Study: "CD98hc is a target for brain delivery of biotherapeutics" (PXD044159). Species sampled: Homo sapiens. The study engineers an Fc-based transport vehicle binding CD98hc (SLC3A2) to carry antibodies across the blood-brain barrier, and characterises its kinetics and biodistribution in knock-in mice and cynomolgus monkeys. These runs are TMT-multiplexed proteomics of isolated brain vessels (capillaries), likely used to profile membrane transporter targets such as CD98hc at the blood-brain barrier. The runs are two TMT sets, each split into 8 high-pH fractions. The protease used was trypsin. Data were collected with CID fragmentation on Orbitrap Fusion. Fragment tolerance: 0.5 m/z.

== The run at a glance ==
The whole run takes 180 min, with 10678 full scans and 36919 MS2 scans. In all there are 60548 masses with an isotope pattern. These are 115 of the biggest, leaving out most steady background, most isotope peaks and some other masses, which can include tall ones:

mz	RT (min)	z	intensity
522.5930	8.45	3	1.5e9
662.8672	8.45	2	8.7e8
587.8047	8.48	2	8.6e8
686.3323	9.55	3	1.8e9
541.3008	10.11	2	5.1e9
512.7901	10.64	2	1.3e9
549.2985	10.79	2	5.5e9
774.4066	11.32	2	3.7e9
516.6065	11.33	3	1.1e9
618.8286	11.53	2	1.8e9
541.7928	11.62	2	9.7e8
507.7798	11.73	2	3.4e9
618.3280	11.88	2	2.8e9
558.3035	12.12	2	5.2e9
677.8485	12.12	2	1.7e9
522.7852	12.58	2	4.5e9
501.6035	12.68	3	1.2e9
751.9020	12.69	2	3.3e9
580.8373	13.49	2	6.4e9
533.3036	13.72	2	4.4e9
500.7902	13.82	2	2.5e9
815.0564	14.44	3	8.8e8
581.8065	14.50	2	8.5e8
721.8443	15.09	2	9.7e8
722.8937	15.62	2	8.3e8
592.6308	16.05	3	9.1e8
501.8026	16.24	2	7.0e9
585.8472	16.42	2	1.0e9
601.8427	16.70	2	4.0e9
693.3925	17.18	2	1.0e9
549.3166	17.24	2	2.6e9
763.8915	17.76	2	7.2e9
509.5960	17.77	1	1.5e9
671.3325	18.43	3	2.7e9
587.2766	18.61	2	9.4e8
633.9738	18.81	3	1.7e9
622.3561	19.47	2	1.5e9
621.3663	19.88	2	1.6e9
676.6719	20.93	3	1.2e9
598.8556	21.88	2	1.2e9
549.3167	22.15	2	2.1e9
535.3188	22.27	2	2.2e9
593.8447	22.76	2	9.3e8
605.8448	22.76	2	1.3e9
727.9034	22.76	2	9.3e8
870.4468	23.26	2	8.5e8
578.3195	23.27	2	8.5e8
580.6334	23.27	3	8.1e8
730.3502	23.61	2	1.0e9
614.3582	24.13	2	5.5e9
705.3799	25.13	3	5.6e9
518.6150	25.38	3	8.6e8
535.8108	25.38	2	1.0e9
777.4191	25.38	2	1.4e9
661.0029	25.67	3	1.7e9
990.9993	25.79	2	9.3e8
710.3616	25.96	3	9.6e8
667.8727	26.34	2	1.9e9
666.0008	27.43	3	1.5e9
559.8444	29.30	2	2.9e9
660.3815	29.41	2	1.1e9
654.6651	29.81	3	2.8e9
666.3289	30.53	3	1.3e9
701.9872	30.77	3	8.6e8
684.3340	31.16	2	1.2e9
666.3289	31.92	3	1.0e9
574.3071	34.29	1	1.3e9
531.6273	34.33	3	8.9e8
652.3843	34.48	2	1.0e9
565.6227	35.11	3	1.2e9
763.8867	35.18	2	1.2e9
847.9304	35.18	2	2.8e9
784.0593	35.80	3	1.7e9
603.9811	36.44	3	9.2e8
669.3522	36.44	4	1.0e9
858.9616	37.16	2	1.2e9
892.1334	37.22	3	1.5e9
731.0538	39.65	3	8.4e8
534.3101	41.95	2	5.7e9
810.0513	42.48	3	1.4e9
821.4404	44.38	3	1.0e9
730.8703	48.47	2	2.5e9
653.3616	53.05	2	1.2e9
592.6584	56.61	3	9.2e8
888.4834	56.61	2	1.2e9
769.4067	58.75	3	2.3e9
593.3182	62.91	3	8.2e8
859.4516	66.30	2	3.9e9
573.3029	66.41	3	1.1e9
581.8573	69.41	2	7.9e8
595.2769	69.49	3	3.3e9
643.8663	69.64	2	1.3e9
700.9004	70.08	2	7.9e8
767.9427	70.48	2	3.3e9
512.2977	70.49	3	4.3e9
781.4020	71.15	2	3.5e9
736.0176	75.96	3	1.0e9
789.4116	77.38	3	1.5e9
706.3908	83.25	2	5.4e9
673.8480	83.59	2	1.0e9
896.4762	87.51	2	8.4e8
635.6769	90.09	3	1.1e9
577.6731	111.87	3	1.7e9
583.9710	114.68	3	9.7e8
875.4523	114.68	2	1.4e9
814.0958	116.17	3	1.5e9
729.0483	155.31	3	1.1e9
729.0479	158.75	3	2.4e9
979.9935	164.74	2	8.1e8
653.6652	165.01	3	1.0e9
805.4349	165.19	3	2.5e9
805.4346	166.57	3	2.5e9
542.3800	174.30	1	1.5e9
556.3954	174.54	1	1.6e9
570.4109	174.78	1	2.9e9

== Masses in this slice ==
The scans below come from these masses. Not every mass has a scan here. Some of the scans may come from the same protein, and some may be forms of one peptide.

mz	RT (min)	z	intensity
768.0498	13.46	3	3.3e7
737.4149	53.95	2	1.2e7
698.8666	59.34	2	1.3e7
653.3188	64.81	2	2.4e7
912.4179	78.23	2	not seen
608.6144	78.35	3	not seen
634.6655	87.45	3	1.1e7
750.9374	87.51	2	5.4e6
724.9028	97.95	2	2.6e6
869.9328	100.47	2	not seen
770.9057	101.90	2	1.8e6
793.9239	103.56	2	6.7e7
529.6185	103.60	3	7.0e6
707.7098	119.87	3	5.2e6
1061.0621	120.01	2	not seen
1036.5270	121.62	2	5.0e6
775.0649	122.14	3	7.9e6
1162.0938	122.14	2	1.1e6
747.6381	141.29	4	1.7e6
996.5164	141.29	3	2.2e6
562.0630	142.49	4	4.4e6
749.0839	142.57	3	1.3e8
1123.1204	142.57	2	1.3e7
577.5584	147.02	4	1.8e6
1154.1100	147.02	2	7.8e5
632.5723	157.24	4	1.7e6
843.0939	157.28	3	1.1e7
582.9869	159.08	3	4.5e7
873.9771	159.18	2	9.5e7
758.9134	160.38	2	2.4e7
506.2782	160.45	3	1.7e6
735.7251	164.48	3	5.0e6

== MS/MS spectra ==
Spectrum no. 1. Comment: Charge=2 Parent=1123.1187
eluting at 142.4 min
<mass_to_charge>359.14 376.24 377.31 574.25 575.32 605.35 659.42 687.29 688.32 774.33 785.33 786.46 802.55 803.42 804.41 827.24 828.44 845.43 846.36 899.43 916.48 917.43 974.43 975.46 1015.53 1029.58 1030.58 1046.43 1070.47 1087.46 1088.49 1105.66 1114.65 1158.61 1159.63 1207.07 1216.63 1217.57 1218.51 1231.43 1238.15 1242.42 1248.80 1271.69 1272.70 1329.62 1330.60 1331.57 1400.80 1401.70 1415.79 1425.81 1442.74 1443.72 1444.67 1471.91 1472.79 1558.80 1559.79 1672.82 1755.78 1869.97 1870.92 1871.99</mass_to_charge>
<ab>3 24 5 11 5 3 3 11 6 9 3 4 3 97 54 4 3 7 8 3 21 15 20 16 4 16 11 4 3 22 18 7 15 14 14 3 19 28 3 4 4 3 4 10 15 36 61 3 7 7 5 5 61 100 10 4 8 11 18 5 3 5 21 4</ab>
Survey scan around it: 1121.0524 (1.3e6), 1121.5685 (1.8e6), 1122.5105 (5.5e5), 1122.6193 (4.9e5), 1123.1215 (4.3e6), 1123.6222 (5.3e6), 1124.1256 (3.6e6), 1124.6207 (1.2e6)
Peptide candidates: {"[+229.1629]-ESQISAEIELLPTNDK[+229.1629]": 0.99}
Matched peaks: 359.14 [b(1)], 376.24 [y(1)], 377.31 [y(1) M+1], 574.25 [b(3)], 575.32 [b(3) M+1], 605.35 [y(3)], 659.42 [a(4)], 687.29 [b(4)], 774.33 [b(5)], 785.33 [y(5)-18], 786.46 [y(5)-17], 803.42 [y(5)], 804.41 [y(5) M+1], 845.43 [b(6)], 899.43 [y(6)-17], 916.48 [y(6)], 917.43 [y(6) M+1], 974.43 [b(7)], 1029.58 [y(7)], 1030.58 [y(7) M+1], 1070.47 [b(8)-17], 1087.46 [b(8)], 1088.49 [b(8) M+1], 1158.61 [y(8)], 1216.63 [b(9)], 1271.69 [y(9)], 1329.62 [b(10)], 1400.80 [y(10)], 1425.81 [b(11)-17], 1442.74 [b(11)], 1471.91 [y(11)], 1558.80 [y(12)]

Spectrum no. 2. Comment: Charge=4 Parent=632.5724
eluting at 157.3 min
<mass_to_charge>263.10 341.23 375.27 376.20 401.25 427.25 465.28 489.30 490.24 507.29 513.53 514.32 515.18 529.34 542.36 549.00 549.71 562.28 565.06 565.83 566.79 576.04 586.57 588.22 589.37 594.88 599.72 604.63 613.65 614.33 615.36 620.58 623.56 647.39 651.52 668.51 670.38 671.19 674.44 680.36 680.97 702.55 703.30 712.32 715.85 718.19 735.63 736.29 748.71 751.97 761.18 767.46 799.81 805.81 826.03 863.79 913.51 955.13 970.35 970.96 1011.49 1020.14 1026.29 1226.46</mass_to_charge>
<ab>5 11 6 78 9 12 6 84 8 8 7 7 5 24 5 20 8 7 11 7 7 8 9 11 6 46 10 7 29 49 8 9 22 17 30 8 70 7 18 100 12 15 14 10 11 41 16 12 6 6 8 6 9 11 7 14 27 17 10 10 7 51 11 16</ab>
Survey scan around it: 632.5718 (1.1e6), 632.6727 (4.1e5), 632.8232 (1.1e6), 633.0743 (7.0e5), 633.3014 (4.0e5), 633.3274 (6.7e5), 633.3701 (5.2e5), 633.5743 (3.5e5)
Peptide candidates: {"NPGVGNGDDEAAELMQQVNVLK[+229.1629]": 0.99}
Matched peaks: 376.20 [y(1)], 401.25 [y(5)^2], 465.28 [y(6)^2], 489.30 [y(2)], 490.24 [y(2) M+1], 529.34 [y(7)^2], 549.71 [b(12)^2], 594.88 [y(8)^2], 604.63 [b(13)-18^2], 613.65 [b(13)^2], 651.52 [y(9)^2], 670.38 [b(14)^2], 702.55 [y(4)], 715.85 [y(10)^2], 735.63 [b(15)^2], 799.81 [b(16)^2], 863.79 [b(17)^2], 913.51 [b(18)^2], 970.35 [b(19)^2], 1020.14 [b(20)^2], 1026.29 [b(11)], 1226.46 [b(13)]

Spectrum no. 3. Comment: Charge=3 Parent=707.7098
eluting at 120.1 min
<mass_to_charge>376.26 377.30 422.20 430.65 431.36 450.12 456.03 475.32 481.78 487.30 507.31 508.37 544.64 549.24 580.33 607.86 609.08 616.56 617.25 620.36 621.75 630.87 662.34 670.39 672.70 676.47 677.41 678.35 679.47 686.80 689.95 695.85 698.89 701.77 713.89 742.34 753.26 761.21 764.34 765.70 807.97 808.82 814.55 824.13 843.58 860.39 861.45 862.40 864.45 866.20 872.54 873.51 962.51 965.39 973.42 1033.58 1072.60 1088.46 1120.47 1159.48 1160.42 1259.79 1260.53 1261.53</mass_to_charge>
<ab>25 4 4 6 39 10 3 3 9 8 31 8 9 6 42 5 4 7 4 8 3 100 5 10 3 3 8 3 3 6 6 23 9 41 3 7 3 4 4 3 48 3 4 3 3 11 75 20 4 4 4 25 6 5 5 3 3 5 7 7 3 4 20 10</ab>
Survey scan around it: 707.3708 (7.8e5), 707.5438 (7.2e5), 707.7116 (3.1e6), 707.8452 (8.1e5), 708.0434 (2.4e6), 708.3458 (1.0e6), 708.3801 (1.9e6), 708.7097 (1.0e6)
Peptide candidates: {"[+229.1629]-SEDAEVLDATPSGIMK[+229.1629]": 0.99}
Matched peaks: 376.26 [y(1)], 377.30 [y(1) M+1], 431.36 [y(6)^2], 481.78 [y(7)^2], 507.31 [y(2)], 508.37 [y(2) M+1], 544.64 [b(8)^2], 580.33 [b(9)^2], 620.36 [y(3)], 630.87 [b(10)^2], 670.39 [b(11)-18^2], 677.41 [y(4)], 678.35 [y(4) M+1], 701.77 [parent-18^3], 764.34 [y(5)], 807.97 [b(14)^2], 860.39 [b(6)], 861.45 [y(6)], 862.40 [y(6) M+1], 873.51 [b(15)^2], 962.51 [y(7)], 973.42 [b(7)], 1033.58 [y(8)], 1088.46 [b(8)], 1159.48 [b(9)], 1160.42 [b(9) M+1], 1260.53 [b(10)], 1261.53 [b(10) M+1]

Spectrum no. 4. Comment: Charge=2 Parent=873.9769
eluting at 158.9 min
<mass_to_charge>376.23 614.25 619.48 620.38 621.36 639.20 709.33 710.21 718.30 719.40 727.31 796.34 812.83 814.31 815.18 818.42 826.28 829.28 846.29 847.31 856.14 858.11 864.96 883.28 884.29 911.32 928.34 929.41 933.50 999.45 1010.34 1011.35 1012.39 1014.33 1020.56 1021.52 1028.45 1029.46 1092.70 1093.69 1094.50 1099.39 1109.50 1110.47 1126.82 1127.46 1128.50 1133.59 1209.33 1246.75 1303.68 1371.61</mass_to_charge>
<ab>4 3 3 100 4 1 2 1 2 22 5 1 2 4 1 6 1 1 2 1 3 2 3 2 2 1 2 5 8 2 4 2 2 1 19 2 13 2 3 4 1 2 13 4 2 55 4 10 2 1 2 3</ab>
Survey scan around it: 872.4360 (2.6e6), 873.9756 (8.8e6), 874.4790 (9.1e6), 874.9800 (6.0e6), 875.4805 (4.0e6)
Peptide candidates: {"AQDEGLLSDVVPFK[+229.1629]": 0.99}
Matched peaks: 376.23 [y(1)], 614.25 [b(6)], 620.38 [y(3)], 621.36 [y(3) M+1], 719.40 [y(4)], 727.31 [b(7)], 814.31 [b(8)], 815.18 [b(8) M+1], 818.42 [y(5)], 864.96 [parent-18^2], 929.41 [b(9)], 933.50 [y(6)], 1010.34 [b(10)-18], 1020.56 [y(7)], 1021.52 [y(7) M+1], 1028.45 [b(10)], 1029.46 [b(10) M+1], 1109.50 [b(11)-18], 1127.46 [b(11)], 1128.50 [b(11) M+1], 1133.59 [y(8)], 1303.68 [y(10)], 1371.61 [b(13)]

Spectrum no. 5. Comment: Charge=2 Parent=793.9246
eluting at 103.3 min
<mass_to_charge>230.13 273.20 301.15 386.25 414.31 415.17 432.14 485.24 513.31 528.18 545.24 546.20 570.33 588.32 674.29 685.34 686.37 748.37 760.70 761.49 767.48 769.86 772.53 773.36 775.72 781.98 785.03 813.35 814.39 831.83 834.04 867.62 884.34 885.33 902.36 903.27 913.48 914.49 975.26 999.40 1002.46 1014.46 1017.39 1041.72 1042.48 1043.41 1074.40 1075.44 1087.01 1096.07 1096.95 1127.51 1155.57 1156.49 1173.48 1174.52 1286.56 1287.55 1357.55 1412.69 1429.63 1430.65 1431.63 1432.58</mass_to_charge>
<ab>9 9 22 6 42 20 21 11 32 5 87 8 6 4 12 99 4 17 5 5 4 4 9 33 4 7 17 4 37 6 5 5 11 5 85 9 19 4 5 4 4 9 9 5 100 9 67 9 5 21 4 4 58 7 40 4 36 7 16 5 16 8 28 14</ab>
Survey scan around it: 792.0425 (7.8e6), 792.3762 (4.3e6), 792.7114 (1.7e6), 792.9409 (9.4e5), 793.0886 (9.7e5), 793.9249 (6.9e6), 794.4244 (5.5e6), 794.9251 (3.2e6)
Peptide candidates: {"[+229.1629]-ALVGDEVELPC[+57.0215]R": 0.99}
Matched peaks: 273.20 [a(1)], 301.15 [b(1)], 386.25 [a(2)], 414.31 [b(2)], 432.14 [y(3)], 485.24 [a(3)], 513.31 [b(3)], 528.18 [y(4)-17], 545.24 [y(4)], 546.20 [y(4) M+1], 570.33 [b(4)], 674.29 [y(5)], 685.34 [b(5)], 686.37 [b(5) M+1], 773.36 [y(6)], 785.03 [parent-18^2], 814.39 [b(6)], 884.34 [y(7)-18], 902.36 [y(7)], 903.27 [y(7) M+1], 913.48 [b(7)], 914.49 [b(7) M+1], 999.40 [y(8)-18], 1017.39 [y(8)], 1042.48 [b(8)], 1043.41 [b(8) M+1], 1074.40 [y(9)], 1075.44 [y(9) M+1], 1127.51 [a(9)], 1155.57 [b(9)], 1173.48 [y(10)], 1174.52 [y(10) M+1], 1286.56 [y(11)], 1287.55 [y(11) M+1], 1412.69 [b(11)]

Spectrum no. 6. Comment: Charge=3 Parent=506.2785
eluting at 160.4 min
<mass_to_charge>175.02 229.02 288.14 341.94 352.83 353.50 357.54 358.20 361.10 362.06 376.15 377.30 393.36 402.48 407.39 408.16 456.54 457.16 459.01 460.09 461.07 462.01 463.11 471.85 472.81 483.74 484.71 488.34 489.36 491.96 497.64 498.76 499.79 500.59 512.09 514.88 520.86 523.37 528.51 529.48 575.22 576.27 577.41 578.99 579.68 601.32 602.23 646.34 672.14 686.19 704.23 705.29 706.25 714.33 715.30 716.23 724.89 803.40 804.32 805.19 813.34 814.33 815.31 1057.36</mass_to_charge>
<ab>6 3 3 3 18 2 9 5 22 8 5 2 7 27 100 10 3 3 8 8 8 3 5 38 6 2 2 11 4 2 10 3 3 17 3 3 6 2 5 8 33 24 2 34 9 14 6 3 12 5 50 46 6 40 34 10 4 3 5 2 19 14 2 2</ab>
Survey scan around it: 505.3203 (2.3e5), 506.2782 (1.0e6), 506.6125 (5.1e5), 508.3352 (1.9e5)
Peptide candidates: {"[+229.1629]-ELELVEDVWR": 0.99}
Matched peaks: 175.02 [y(1)], 288.14 [y(4)^2], 352.83 [y(5)^2], 357.54 [b(4)^2], 361.10 [y(2)], 362.06 [y(2) M+1], 402.48 [y(6)^2], 407.39 [b(5)^2], 460.09 [y(3)], 471.85 [b(6)^2], 523.37 [y(8)^2], 575.22 [y(4)], 578.99 [b(8)^2], 579.68 [y(9)^2], 601.32 [b(3)], 602.23 [b(3) M+1], 672.14 [b(9)^2], 704.23 [y(5)], 714.33 [b(4)], 803.40 [y(6)], 813.34 [b(5)]

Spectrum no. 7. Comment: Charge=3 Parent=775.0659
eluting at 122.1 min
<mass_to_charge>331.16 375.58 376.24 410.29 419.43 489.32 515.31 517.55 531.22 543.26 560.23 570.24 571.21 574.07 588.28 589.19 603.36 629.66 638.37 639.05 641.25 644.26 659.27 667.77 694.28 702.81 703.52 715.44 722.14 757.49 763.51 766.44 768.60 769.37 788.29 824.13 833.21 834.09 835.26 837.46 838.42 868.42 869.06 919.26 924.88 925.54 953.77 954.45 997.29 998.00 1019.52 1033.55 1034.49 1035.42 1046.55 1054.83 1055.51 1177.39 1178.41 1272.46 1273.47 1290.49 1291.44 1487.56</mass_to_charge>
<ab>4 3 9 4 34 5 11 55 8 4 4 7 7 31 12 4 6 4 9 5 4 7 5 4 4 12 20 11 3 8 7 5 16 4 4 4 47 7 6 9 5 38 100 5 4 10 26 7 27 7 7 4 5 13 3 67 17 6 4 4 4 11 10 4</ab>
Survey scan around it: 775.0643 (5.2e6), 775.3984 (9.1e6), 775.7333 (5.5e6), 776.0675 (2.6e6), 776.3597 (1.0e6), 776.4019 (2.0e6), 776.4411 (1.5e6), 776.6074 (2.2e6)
Peptide candidates: {"SQDSGIAEMEELPVPHNIK[+229.1629]": 0.99}
Matched peaks: 331.16 [b(3)], 376.24 [y(1)], 419.43 [y(5)^2], 489.32 [y(2)], 517.55 [y(7)^2], 560.23 [a(6)], 570.24 [b(6)-18], 574.07 [y(8)^2], 588.28 [b(6)], 603.36 [y(3)], 638.37 [y(9)^2], 641.25 [b(7)-18], 659.27 [b(7)], 702.81 [y(10)^2], 768.60 [y(11)^2], 788.29 [b(8)], 833.21 [y(12)^2], 837.46 [y(5)], 838.42 [y(5) M+1], 868.42 [y(13)^2], 919.26 [b(9)], 924.88 [y(14)^2], 953.77 [y(15)^2], 997.29 [y(16)^2], 1033.55 [y(7)], 1054.83 [y(17)^2], 1177.39 [b(11)], 1178.41 [b(11) M+1], 1272.46 [b(12)-18], 1273.47 [b(12)-17], 1290.49 [b(12)], 1291.44 [b(12) M+1]

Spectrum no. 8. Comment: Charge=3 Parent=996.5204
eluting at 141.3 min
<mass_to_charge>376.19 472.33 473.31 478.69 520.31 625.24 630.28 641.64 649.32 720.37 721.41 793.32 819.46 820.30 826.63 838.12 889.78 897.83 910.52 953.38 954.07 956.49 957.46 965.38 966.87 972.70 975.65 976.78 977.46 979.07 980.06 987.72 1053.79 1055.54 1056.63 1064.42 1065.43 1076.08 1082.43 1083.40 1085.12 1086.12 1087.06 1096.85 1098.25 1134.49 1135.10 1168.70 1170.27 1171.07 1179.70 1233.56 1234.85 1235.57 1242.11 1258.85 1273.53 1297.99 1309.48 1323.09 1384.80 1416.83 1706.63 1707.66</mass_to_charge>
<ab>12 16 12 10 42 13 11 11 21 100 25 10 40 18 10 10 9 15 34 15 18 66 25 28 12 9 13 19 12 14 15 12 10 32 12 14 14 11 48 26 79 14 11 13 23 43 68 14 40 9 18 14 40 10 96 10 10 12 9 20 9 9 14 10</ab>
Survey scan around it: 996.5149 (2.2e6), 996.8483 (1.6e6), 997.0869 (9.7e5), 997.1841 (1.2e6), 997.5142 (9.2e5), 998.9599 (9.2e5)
Peptide candidates: {"[+229.1629]-LEASYSDSPPGEEDLLVHVAEGSK[+229.1629]": 0.90}
Matched peaks: 376.19 [y(1)], 472.33 [b(2)], 478.69 [y(7)^2], 520.31 [y(3)], 630.28 [b(4)], 641.64 [y(10)^2], 649.32 [y(4)], 720.37 [y(5)], 721.41 [y(5) M+1], 793.32 [b(5)], 819.46 [y(6)], 820.30 [y(6) M+1], 910.52 [b(15)^2], 953.38 [y(16)^2], 956.49 [y(7)], 957.46 [y(7) M+1], 966.87 [b(16)^2], 977.46 [b(7)-18], 1055.54 [y(8)], 1056.63 [y(8) M+1], 1064.42 [b(8)-18], 1076.08 [b(18)-18^2], 1082.43 [b(8)], 1083.40 [b(8) M+1], 1085.12 [b(18)^2], 1098.25 [y(19)^2], 1134.49 [b(19)^2], 1168.70 [y(9)], 1170.27 [b(20)^2], 1179.70 [y(20)^2], 1234.85 [b(21)^2], 1258.85 [y(22)^2], 1323.09 [y(23)^2], 1706.63 [b(14)], 1707.66 [b(14) M+1]

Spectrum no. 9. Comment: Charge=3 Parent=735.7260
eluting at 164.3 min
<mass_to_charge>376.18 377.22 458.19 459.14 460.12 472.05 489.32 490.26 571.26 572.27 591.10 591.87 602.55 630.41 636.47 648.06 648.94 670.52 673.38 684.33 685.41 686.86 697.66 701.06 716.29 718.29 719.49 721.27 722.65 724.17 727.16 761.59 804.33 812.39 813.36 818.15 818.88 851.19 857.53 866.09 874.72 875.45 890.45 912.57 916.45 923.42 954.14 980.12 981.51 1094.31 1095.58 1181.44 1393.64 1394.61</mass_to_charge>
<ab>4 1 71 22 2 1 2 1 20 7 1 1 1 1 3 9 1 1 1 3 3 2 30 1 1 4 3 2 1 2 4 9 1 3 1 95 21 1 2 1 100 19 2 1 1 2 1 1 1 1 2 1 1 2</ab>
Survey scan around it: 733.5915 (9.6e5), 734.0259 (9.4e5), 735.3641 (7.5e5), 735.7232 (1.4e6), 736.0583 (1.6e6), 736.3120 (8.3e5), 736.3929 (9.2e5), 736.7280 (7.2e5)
Peptide candidates: {"[+229.1629]-DSAVASEYELVQLLPGER": 0.90}
Matched peaks: 458.19 [y(4)], 459.14 [y(4) M+1], 571.26 [y(5)], 572.27 [y(5) M+1], 648.06 [b(10)^2], 684.33 [y(6)], 697.66 [b(11)^2], 761.59 [b(12)^2], 812.39 [y(7)], 813.36 [y(7) M+1], 818.15 [b(13)^2], 874.72 [b(14)^2]

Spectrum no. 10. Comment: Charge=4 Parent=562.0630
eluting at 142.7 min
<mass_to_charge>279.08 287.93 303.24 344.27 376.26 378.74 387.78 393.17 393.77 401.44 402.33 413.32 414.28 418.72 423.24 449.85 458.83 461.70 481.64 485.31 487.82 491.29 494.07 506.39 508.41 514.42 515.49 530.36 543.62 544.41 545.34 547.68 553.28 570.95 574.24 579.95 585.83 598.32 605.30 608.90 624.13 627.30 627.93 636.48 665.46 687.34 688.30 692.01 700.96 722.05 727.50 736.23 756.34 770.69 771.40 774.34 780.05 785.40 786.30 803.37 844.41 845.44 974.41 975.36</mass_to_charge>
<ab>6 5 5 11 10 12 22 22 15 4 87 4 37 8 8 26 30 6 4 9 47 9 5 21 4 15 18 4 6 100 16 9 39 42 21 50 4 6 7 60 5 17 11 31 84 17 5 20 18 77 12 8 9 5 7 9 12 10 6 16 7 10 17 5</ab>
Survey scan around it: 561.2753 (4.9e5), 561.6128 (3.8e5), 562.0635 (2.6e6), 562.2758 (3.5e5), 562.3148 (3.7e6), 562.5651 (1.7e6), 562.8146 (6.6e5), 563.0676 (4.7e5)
Same neutral mass as scan 1, at another charge and at about the same time. Recurring here: scan 1's b(3), b(4), b(5), b(6), b(7), y(1), y(3) and y(5).
Peptide candidates: {"[+229.1629]-ESQISAEIELLPTNDK[+229.1629]": 0.99}
Matched peaks: 303.24 [y(3)^2], 376.26 [y(1)], 402.33 [y(5)^2], 458.83 [y(6)^2], 491.29 [y(2)], 515.49 [y(7)^2], 544.41 [b(8)^2], 574.24 [b(3)], 579.95 [y(8)^2], 605.30 [y(3)], 608.90 [b(9)^2], 636.48 [y(9)^2], 665.46 [b(10)^2], 687.34 [b(4)], 692.01 [y(10)-18^2], 700.96 [y(10)^2], 722.05 [b(11)^2], 727.50 [y(11)-18^2], 756.34 [b(5)-18], 774.34 [b(5)], 780.05 [y(12)^2], 785.40 [y(5)-18], 803.37 [y(5)], 845.44 [b(6)], 974.41 [b(7)], 975.36 [b(7) M+1]

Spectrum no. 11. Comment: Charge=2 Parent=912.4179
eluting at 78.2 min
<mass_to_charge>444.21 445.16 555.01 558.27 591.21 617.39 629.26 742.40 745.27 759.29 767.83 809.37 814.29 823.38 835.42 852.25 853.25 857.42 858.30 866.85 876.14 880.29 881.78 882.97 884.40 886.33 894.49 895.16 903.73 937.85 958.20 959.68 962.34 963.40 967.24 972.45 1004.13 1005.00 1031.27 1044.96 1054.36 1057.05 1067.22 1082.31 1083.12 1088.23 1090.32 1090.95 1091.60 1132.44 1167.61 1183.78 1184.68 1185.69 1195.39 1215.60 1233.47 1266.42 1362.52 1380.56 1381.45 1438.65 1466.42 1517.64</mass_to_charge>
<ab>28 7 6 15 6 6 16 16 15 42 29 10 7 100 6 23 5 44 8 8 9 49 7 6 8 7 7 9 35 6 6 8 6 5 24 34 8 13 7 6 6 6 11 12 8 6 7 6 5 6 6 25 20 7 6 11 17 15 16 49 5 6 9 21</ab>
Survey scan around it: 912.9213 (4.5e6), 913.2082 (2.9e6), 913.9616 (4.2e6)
Peptide candidates: {"[+229.1629]-QSIAIDDC[+57.0215]TFHQC[+57.0215]": 0.99}
Matched peaks: 444.21 [y(3)], 445.16 [b(2)], 558.27 [b(3)], 591.21 [y(4)], 629.26 [b(4)], 742.40 [b(5)], 759.29 [b(11)^2], 823.38 [b(12)^2], 852.25 [y(6)], 853.25 [y(6) M+1], 857.42 [b(6)], 858.30 [b(6) M+1], 903.73 [parent-18^2], 967.24 [y(7)], 972.45 [b(7)], 1082.31 [y(8)], 1083.12 [y(8) M+1], 1132.44 [b(8)], 1195.39 [y(9)], 1215.60 [b(9)-18], 1233.47 [b(9)], 1266.42 [y(10)], 1362.52 [y(11)-17 or b(10)-18], 1380.56 [b(10)], 1381.45 [b(10) M+1], 1466.42 [y(12)], 1517.64 [b(11)]

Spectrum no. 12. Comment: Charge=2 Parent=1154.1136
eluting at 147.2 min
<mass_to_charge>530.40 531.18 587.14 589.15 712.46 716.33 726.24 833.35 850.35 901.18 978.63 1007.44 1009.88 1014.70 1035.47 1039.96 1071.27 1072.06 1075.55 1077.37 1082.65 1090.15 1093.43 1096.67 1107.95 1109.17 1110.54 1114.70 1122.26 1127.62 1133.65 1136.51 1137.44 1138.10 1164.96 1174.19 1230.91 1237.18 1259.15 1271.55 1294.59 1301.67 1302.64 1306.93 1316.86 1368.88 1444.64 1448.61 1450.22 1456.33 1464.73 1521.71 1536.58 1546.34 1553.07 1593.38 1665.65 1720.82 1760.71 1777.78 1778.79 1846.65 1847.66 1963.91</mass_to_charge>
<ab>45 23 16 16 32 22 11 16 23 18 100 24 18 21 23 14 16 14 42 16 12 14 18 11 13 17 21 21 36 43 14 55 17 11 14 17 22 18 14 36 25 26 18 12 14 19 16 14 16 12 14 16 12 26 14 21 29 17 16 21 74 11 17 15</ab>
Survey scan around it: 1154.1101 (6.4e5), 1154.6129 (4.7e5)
Peptide candidates: {"[+229.1629]-DLEEAGGLGTEFSELPGK[+229.1629]": 0.90}
Matched peaks: 530.40 [y(3)], 587.14 [b(3)], 716.33 [b(4)], 1014.70 [b(8)], 1301.67 [b(11)], 1302.64 [b(11) M+1], 1448.61 [b(12)], 1720.82 [y(15)], 1777.78 [b(15)]

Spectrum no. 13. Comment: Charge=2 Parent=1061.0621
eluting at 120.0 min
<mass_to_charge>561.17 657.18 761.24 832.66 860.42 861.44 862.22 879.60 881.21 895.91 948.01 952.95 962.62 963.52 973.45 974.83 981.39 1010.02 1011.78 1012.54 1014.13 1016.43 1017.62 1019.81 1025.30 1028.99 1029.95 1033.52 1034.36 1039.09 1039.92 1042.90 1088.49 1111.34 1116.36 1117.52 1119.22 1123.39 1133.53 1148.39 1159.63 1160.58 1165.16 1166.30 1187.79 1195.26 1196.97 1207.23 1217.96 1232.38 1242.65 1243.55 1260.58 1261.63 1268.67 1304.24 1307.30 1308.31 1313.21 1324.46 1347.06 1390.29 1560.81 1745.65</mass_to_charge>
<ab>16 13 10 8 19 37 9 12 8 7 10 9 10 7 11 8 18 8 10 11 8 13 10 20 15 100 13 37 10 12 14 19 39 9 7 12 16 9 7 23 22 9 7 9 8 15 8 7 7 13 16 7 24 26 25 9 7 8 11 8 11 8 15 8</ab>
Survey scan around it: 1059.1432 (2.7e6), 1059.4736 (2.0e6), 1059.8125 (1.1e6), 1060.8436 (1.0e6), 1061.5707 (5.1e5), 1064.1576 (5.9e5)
The same neutral mass as scan 3, at another charge and at about the same time. Shared peaks include that scan's b(6), b(7), b(8), b(9), b(10), y(6), y(7) and y(8).
Peptide candidates: {"[+229.1629]-SEDAEVLDATPSGIMK[+229.1629]": 0.99}
Matched peaks: 561.17 [b(3)], 761.24 [b(5)], 860.42 [b(6)], 861.44 [y(6)], 962.62 [y(7)], 963.52 [y(7) M+1], 973.45 [b(7)], 1033.52 [y(8)], 1034.36 [y(8) M+1], 1088.49 [b(8)], 1159.63 [b(9)], 1160.58 [b(9) M+1], 1242.65 [b(10)-18], 1260.58 [b(10)], 1261.63 [y(10)], 1560.81 [y(13)], 1745.65 [b(15)]

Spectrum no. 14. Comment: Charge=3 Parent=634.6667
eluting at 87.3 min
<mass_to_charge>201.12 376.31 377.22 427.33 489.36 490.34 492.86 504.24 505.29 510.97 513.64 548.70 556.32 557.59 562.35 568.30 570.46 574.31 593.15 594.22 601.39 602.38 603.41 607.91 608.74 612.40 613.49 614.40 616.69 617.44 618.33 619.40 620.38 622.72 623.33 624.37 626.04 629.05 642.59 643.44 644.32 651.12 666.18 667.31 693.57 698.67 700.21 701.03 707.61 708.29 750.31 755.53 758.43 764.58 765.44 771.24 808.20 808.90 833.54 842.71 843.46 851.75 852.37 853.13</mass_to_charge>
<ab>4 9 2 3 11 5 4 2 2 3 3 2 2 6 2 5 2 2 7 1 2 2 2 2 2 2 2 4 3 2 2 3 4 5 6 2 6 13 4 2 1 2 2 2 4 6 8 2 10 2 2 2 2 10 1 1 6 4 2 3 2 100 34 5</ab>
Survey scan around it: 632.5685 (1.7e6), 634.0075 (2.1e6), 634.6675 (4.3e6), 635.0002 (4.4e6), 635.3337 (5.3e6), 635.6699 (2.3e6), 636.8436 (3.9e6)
Peptide candidates: {"TVSSEDVAEMHNILK[+229.1629]": 0.99}
Matched peaks: 201.12 [b(2)], 376.31 [y(1)], 377.22 [y(1) M+1], 489.36 [y(2)], 490.34 [y(2) M+1], 504.24 [b(5)], 619.40 [b(6)], 629.05 [parent-18^3], 707.61 [b(13)^2], 764.58 [y(11)^2], 851.75 [y(13)^2]

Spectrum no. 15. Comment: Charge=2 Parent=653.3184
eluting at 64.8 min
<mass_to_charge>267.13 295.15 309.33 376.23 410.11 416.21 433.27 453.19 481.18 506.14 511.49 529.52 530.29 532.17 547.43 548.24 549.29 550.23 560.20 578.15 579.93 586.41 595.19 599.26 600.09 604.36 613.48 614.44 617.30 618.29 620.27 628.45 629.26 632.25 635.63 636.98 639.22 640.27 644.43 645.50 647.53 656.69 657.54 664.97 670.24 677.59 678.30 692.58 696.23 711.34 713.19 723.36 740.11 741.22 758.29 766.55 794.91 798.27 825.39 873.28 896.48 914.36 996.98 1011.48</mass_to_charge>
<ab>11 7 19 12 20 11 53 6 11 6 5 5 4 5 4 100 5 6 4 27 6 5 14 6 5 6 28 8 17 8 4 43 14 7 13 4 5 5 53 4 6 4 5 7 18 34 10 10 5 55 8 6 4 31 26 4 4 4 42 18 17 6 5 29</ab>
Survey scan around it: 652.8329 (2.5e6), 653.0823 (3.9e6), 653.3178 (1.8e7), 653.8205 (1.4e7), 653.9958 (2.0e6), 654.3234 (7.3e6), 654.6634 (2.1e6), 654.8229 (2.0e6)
Peptide candidates: {"FFDANYDGK[+229.1629]": 0.99}
Matched peaks: 267.13 [a(2)], 295.15 [b(2)], 376.23 [y(1)], 410.11 [b(3)], 416.21 [y(2)-17], 433.27 [y(2)], 453.19 [a(4)], 481.18 [b(4)], 548.24 [y(3)], 549.29 [y(3) M+1], 578.15 [b(5)-17], 595.19 [b(5)], 644.43 [parent-18^2], 711.34 [y(4)], 741.22 [b(6)-17], 758.29 [b(6)], 825.39 [y(5)], 873.28 [b(7)], 896.48 [y(6)], 1011.48 [y(7)]

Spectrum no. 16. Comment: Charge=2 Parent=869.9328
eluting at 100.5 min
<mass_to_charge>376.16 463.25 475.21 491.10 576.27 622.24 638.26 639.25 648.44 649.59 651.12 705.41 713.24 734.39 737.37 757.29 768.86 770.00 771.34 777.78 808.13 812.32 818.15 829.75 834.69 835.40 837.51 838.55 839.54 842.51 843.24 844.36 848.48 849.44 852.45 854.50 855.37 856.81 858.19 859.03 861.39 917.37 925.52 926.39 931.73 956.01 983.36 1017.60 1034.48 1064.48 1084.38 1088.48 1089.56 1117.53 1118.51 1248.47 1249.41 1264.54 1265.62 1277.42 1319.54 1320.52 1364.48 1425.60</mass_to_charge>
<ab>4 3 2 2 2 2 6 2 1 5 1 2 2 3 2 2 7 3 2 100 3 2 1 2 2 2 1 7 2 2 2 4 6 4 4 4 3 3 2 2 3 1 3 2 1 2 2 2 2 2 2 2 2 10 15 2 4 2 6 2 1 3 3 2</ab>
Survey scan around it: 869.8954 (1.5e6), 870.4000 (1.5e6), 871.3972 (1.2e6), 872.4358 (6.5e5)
Peptide candidates: {"NSLC[+57.0215]FPEDAEISK[+229.1629]": 0.75}
Matched peaks: 376.16 [y(1)], 463.25 [y(2)], 848.48 [b(7)], 849.44 [b(7) M+1], 1117.53 [y(8)]

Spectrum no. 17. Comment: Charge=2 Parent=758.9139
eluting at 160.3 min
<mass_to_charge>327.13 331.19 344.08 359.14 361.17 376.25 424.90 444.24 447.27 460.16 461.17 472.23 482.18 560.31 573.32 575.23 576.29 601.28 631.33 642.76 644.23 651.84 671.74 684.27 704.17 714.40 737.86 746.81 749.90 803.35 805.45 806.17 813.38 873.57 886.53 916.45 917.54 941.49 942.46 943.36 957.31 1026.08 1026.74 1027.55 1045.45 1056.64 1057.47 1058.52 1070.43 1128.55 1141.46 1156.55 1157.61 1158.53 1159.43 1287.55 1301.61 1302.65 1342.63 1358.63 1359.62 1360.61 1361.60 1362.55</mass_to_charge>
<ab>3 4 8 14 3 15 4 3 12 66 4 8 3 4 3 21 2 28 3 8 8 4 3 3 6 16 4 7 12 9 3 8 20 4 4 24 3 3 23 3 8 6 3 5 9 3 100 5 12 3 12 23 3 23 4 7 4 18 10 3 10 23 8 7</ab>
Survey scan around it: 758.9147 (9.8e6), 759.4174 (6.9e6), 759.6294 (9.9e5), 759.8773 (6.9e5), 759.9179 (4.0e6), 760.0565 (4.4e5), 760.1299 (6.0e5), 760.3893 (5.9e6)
The same neutral mass as scan 6, in a different charge state and at about the same time. Shared peaks include scan 6's b(3), b(4), b(5), y(2), y(3), y(4), y(5) and y(6).
Peptide candidates: {"[+229.1629]-ELELVEDVWR": 0.99}
Matched peaks: 331.19 [a(1)], 344.08 [y(2)-17], 359.14 [b(1)], 361.17 [y(2)], 444.24 [a(2)], 460.16 [y(3)], 461.17 [y(3) M+1], 472.23 [b(2)], 573.32 [a(3)], 575.23 [y(4)], 576.29 [y(4) M+1], 601.28 [b(3)], 704.17 [y(5)], 714.40 [b(4)], 749.90 [parent-18^2], 803.35 [y(6)], 813.38 [b(5)], 916.45 [y(7)], 917.54 [y(7) M+1], 942.46 [b(6)], 943.36 [b(6) M+1], 1027.55 [y(8)-18], 1045.45 [y(8)], 1057.47 [b(7)], 1058.52 [b(7) M+1], 1128.55 [a(8)], 1141.46 [y(9)-17], 1156.55 [b(8)], 1157.61 [b(8) M+1], 1158.53 [y(9)], 1159.43 [y(9) M+1], 1342.63 [b(9)]

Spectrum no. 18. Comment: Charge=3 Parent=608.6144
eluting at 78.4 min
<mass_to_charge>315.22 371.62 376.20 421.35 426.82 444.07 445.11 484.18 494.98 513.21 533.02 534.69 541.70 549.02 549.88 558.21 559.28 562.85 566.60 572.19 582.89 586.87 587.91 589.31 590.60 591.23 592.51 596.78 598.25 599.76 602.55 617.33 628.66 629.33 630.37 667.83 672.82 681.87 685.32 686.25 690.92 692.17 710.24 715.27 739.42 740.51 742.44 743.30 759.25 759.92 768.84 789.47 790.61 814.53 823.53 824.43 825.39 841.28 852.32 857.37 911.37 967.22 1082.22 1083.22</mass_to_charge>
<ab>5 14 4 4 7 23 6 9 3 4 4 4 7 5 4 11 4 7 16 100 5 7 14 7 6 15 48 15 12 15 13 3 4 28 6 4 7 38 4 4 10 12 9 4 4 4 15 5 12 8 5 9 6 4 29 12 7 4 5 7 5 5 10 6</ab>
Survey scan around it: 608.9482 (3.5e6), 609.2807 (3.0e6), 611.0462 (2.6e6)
Same neutral mass as scan 11, at another charge and at about the same time. Recurring here: that scan's b(6), b(11)^2, b(12)^2, y(3), y(4), y(6), y(7) and y(8).
Peptide candidates: {"[+229.1629]-QSIAIDDC[+57.0215]TFHQC[+57.0215]": 0.99}
Matched peaks: 371.62 [b(5)^2], 444.07 [y(3)], 484.18 [y(7)^2], 541.70 [y(8)^2], 558.21 [b(3)], 559.28 [b(3) M+1], 566.60 [b(8)^2], 591.23 [y(4)], 598.25 [y(9)^2], 602.55 [parent-18^3], 617.33 [b(9)^2], 629.33 [b(4)], 630.37 [b(4) M+1], 681.87 [b(10)-18^2], 690.92 [b(10)^2], 692.17 [y(5)], 742.44 [b(5)], 743.30 [b(5) M+1], 759.25 [b(11)^2], 823.53 [b(12)^2], 852.32 [y(6)], 857.37 [b(6)], 967.22 [y(7)], 1082.22 [y(8)], 1083.22 [y(8) M+1]

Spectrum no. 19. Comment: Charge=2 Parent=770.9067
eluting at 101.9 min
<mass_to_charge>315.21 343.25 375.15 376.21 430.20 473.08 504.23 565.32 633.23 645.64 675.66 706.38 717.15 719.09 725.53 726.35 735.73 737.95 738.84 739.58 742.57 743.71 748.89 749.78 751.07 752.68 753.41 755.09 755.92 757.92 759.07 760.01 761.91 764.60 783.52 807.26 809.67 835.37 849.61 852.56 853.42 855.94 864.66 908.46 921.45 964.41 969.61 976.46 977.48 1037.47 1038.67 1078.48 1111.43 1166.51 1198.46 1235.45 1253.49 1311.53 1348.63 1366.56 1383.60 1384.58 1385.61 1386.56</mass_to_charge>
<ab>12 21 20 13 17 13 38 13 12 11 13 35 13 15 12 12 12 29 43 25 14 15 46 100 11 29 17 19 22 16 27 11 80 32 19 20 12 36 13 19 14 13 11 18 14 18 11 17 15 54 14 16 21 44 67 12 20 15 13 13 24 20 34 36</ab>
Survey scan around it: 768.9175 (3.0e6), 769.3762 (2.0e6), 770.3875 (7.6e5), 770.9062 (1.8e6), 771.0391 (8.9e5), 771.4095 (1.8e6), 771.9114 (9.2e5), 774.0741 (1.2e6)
Peptide candidates: {"[+229.1629]-LSFETTEESLR": 0.99}
Matched peaks: 315.21 [a(1)], 343.25 [b(1)], 375.15 [y(3)], 430.20 [b(2)], 504.23 [y(4)], 633.23 [y(5)], 706.38 [b(4)], 761.91 [parent-18^2], 807.26 [b(5)], 835.37 [y(7)], 908.46 [b(6)], 964.41 [y(8)], 1037.47 [b(7)], 1038.67 [b(7) M+1], 1111.43 [y(9)], 1166.51 [b(8)], 1198.46 [y(10)], 1235.45 [b(9)-18], 1253.49 [b(9)], 1348.63 [b(10)-18], 1366.56 [b(10)]

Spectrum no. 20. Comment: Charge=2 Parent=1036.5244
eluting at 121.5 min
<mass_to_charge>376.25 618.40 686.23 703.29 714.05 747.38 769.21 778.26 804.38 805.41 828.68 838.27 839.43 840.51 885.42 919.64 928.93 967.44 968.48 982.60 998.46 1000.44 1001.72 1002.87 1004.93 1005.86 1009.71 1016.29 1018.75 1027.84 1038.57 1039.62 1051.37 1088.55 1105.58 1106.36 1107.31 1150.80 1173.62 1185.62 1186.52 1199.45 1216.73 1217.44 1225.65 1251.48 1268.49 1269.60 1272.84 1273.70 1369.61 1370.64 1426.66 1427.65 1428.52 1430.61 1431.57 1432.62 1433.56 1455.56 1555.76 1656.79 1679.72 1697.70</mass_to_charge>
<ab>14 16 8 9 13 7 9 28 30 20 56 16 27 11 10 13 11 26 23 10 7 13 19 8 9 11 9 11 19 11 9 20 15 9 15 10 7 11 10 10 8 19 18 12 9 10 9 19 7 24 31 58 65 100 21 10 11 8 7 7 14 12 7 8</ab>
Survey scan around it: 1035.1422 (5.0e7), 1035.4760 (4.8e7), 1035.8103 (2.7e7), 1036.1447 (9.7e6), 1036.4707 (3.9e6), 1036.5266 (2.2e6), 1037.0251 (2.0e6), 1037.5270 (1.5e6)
Peptide candidates: {"DTSITQGPSFAYGELEK[+229.1629]": 0.99}
Matched peaks: 376.25 [y(1)], 618.40 [y(3)], 686.23 [b(7)-17], 703.29 [b(7)], 714.05 [y(11)^2], 747.38 [y(4)], 804.38 [y(5)], 805.41 [y(5) M+1], 828.68 [y(13)^2], 967.44 [y(6)], 1038.57 [y(7)], 1105.58 [b(11)], 1185.62 [y(8)], 1186.52 [y(8) M+1], 1251.48 [b(12)-17], 1268.49 [b(12)], 1369.61 [y(10)], 1426.66 [y(11)], 1679.72 [b(16)-17]

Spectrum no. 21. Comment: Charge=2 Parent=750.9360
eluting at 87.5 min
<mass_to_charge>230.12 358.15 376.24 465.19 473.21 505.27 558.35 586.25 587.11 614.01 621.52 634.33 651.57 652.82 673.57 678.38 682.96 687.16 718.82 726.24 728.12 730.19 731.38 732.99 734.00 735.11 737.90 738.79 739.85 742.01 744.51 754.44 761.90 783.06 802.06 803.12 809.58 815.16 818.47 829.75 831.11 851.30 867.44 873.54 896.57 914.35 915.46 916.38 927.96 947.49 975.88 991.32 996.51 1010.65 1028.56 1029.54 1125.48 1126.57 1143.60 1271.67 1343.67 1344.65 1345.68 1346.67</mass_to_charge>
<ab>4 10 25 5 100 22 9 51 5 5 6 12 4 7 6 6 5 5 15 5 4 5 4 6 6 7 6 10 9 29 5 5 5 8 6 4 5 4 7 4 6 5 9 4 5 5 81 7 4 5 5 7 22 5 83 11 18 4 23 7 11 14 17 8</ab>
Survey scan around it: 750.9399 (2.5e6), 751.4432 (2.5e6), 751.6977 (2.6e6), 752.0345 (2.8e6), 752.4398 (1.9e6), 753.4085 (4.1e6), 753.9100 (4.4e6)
Peptide candidates: not identified

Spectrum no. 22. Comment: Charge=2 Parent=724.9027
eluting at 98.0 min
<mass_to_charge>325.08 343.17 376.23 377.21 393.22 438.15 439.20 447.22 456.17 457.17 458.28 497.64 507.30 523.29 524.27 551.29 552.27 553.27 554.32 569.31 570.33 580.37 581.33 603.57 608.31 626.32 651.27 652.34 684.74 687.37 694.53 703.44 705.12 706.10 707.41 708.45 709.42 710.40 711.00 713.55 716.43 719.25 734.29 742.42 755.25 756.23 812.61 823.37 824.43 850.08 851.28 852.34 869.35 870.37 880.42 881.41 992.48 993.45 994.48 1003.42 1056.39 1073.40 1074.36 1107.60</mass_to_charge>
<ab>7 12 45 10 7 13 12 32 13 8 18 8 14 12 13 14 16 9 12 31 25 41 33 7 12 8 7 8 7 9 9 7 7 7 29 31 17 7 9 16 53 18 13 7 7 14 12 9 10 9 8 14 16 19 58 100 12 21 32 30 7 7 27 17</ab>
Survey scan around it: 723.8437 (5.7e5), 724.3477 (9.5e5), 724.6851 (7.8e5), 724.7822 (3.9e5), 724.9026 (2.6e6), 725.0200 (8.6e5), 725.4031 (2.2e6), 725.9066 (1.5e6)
Peptide candidates: {"ENVLIGDGAGFK[+229.1629]": 0.99}
Matched peaks: 325.08 [b(3)-18], 343.17 [b(3)], 376.23 [y(1)], 377.21 [y(1) M+1], 438.15 [b(4)-18], 456.17 [b(4)], 523.29 [y(2)], 551.29 [b(5)-18], 552.27 [b(5)-17], 569.31 [b(5)], 580.37 [y(3)], 603.57 [y(10)^2], 608.31 [b(6)-18], 626.32 [b(6)], 651.27 [y(4)], 708.45 [y(5)], 709.42 [y(5) M+1], 823.37 [y(6)], 852.34 [b(9)-17], 869.35 [b(9)], 880.42 [y(7)], 993.45 [y(8)], 1056.39 [b(11)-17], 1073.40 [b(11)]

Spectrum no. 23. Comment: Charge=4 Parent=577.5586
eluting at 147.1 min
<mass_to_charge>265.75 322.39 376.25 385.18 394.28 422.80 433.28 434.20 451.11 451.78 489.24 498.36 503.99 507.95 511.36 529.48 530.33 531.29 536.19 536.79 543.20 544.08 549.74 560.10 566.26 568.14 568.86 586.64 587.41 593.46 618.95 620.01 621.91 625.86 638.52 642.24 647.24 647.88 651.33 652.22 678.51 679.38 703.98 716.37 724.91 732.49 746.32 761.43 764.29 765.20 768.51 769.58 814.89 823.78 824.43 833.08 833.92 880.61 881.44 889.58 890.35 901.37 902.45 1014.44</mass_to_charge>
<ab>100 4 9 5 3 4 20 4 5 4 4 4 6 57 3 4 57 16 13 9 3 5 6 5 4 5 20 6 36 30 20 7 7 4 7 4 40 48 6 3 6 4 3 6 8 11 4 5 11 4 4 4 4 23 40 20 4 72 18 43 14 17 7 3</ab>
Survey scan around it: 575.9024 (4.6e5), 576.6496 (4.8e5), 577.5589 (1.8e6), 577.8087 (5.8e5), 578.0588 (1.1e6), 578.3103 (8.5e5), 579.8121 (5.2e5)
The same neutral mass as scan 12, in a different charge state and at about the same time. Shared peaks include scan 12's b(4), b(8) and y(3).
Peptide candidates: {"[+229.1629]-DLEEAGGLGTEFSELPGK[+229.1629]": 0.99}
Matched peaks: 265.75 [y(3)^2], 376.25 [y(1)], 433.28 [y(2)], 434.20 [y(2) M+1], 507.95 [b(8)^2], 530.33 [y(3)], 531.29 [y(3) M+1], 536.19 [b(9)^2], 618.95 [y(9)^2], 647.24 [y(10)^2], 651.33 [b(11)^2], 703.98 [y(11)^2], 716.37 [b(4)], 724.91 [b(12)^2], 732.49 [y(12)^2], 823.78 [b(14)-18^2], 833.08 [b(14)^2], 880.61 [b(15)-18^2], 889.58 [b(15)^2], 901.37 [b(7)], 902.45 [b(7) M+1], 1014.44 [b(8)]

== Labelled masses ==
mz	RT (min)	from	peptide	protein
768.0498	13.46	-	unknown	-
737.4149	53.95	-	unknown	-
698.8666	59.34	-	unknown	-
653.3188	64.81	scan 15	FFDANYDGK[+229.1629]	MAPRE1 (or a close relative)
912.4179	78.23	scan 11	[+229.1629]-QSIAIDDC[+57.0215]TFHQC[+57.0215]	AP2M1
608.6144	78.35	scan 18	[+229.1629]-QSIAIDDC[+57.0215]TFHQC[+57.0215]	AP2M1
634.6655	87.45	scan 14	TVSSEDVAEMHNILK[+229.1629]	PIP4K2B
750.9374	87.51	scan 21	unknown	-
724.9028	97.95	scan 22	ENVLIGDGAGFK[+229.1629]	ACADM
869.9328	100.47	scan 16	NSLC[+57.0215]FPEDAEISK[+229.1629] (uncertain)	ROCK2, if the peptide is right
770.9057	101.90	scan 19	[+229.1629]-LSFETTEESLR	HNRNPA2B1
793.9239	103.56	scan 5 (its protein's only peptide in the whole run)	[+229.1629]-ALVGDEVELPC[+57.0215]R	MOG (rests on one peptide)
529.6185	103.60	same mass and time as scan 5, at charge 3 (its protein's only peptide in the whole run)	[+229.1629]-ALVGDEVELPC[+57.0215]R	MOG (rests on one peptide)
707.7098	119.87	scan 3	[+229.1629]-SEDAEVLDATPSGIMK[+229.1629]	WDR44
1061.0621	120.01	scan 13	[+229.1629]-SEDAEVLDATPSGIMK[+229.1629]	WDR44
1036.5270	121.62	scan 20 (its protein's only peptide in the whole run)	DTSITQGPSFAYGELEK[+229.1629]	MYH11 (or a close relative) (rests on one peptide)
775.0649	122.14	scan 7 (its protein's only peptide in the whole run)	SQDSGIAEMEELPVPHNIK[+229.1629]	PHYHIPL (rests on one peptide)
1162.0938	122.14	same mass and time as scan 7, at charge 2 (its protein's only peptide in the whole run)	SQDSGIAEMEELPVPHNIK[+229.1629]	PHYHIPL (rests on one peptide)
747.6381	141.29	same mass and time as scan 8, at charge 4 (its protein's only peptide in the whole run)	[+229.1629]-LEASYSDSPPGEEDLLVHVAEGSK[+229.1629]	ATG9A (rests on one peptide)
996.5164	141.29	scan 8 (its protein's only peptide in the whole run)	[+229.1629]-LEASYSDSPPGEEDLLVHVAEGSK[+229.1629]	ATG9A (rests on one peptide)
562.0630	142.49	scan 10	[+229.1629]-ESQISAEIELLPTNDK[+229.1629]	AP2M1
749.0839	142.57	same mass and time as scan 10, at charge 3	[+229.1629]-ESQISAEIELLPTNDK[+229.1629]	AP2M1
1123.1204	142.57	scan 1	[+229.1629]-ESQISAEIELLPTNDK[+229.1629]	AP2M1
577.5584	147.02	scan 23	[+229.1629]-DLEEAGGLGTEFSELPGK[+229.1629]	NES
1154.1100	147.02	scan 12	[+229.1629]-DLEEAGGLGTEFSELPGK[+229.1629]	NES
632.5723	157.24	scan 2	NPGVGNGDDEAAELMQQVNVLK[+229.1629]	MAPRE1
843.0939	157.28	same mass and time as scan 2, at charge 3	NPGVGNGDDEAAELMQQVNVLK[+229.1629]	MAPRE1
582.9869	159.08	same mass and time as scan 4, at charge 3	AQDEGLLSDVVPFK[+229.1629]	HADHB
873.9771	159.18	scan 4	AQDEGLLSDVVPFK[+229.1629]	HADHB
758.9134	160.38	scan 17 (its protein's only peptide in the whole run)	[+229.1629]-ELELVEDVWR	RILPL1 (rests on one peptide)
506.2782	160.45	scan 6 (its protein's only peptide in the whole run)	[+229.1629]-ELELVEDVWR	RILPL1 (rests on one peptide)
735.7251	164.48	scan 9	[+229.1629]-DSAVASEYELVQLLPGER	RGL2

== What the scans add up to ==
- Scans 1, 10, 11 and 18: 2 peptides of AP-2 complex subunit mu (AP2M1, Q96CW1). These scans cover residues 239-251 and 363-378 of its 435 residues.
- Scans 2 and 15: 2 peptides of Microtubule-associated protein RP/EB family member 1 (MAPRE1, Q15691). These scans cover residues 114-122 and 183-204 of its 268 residues. 1 of the peptides could also come from a close relative.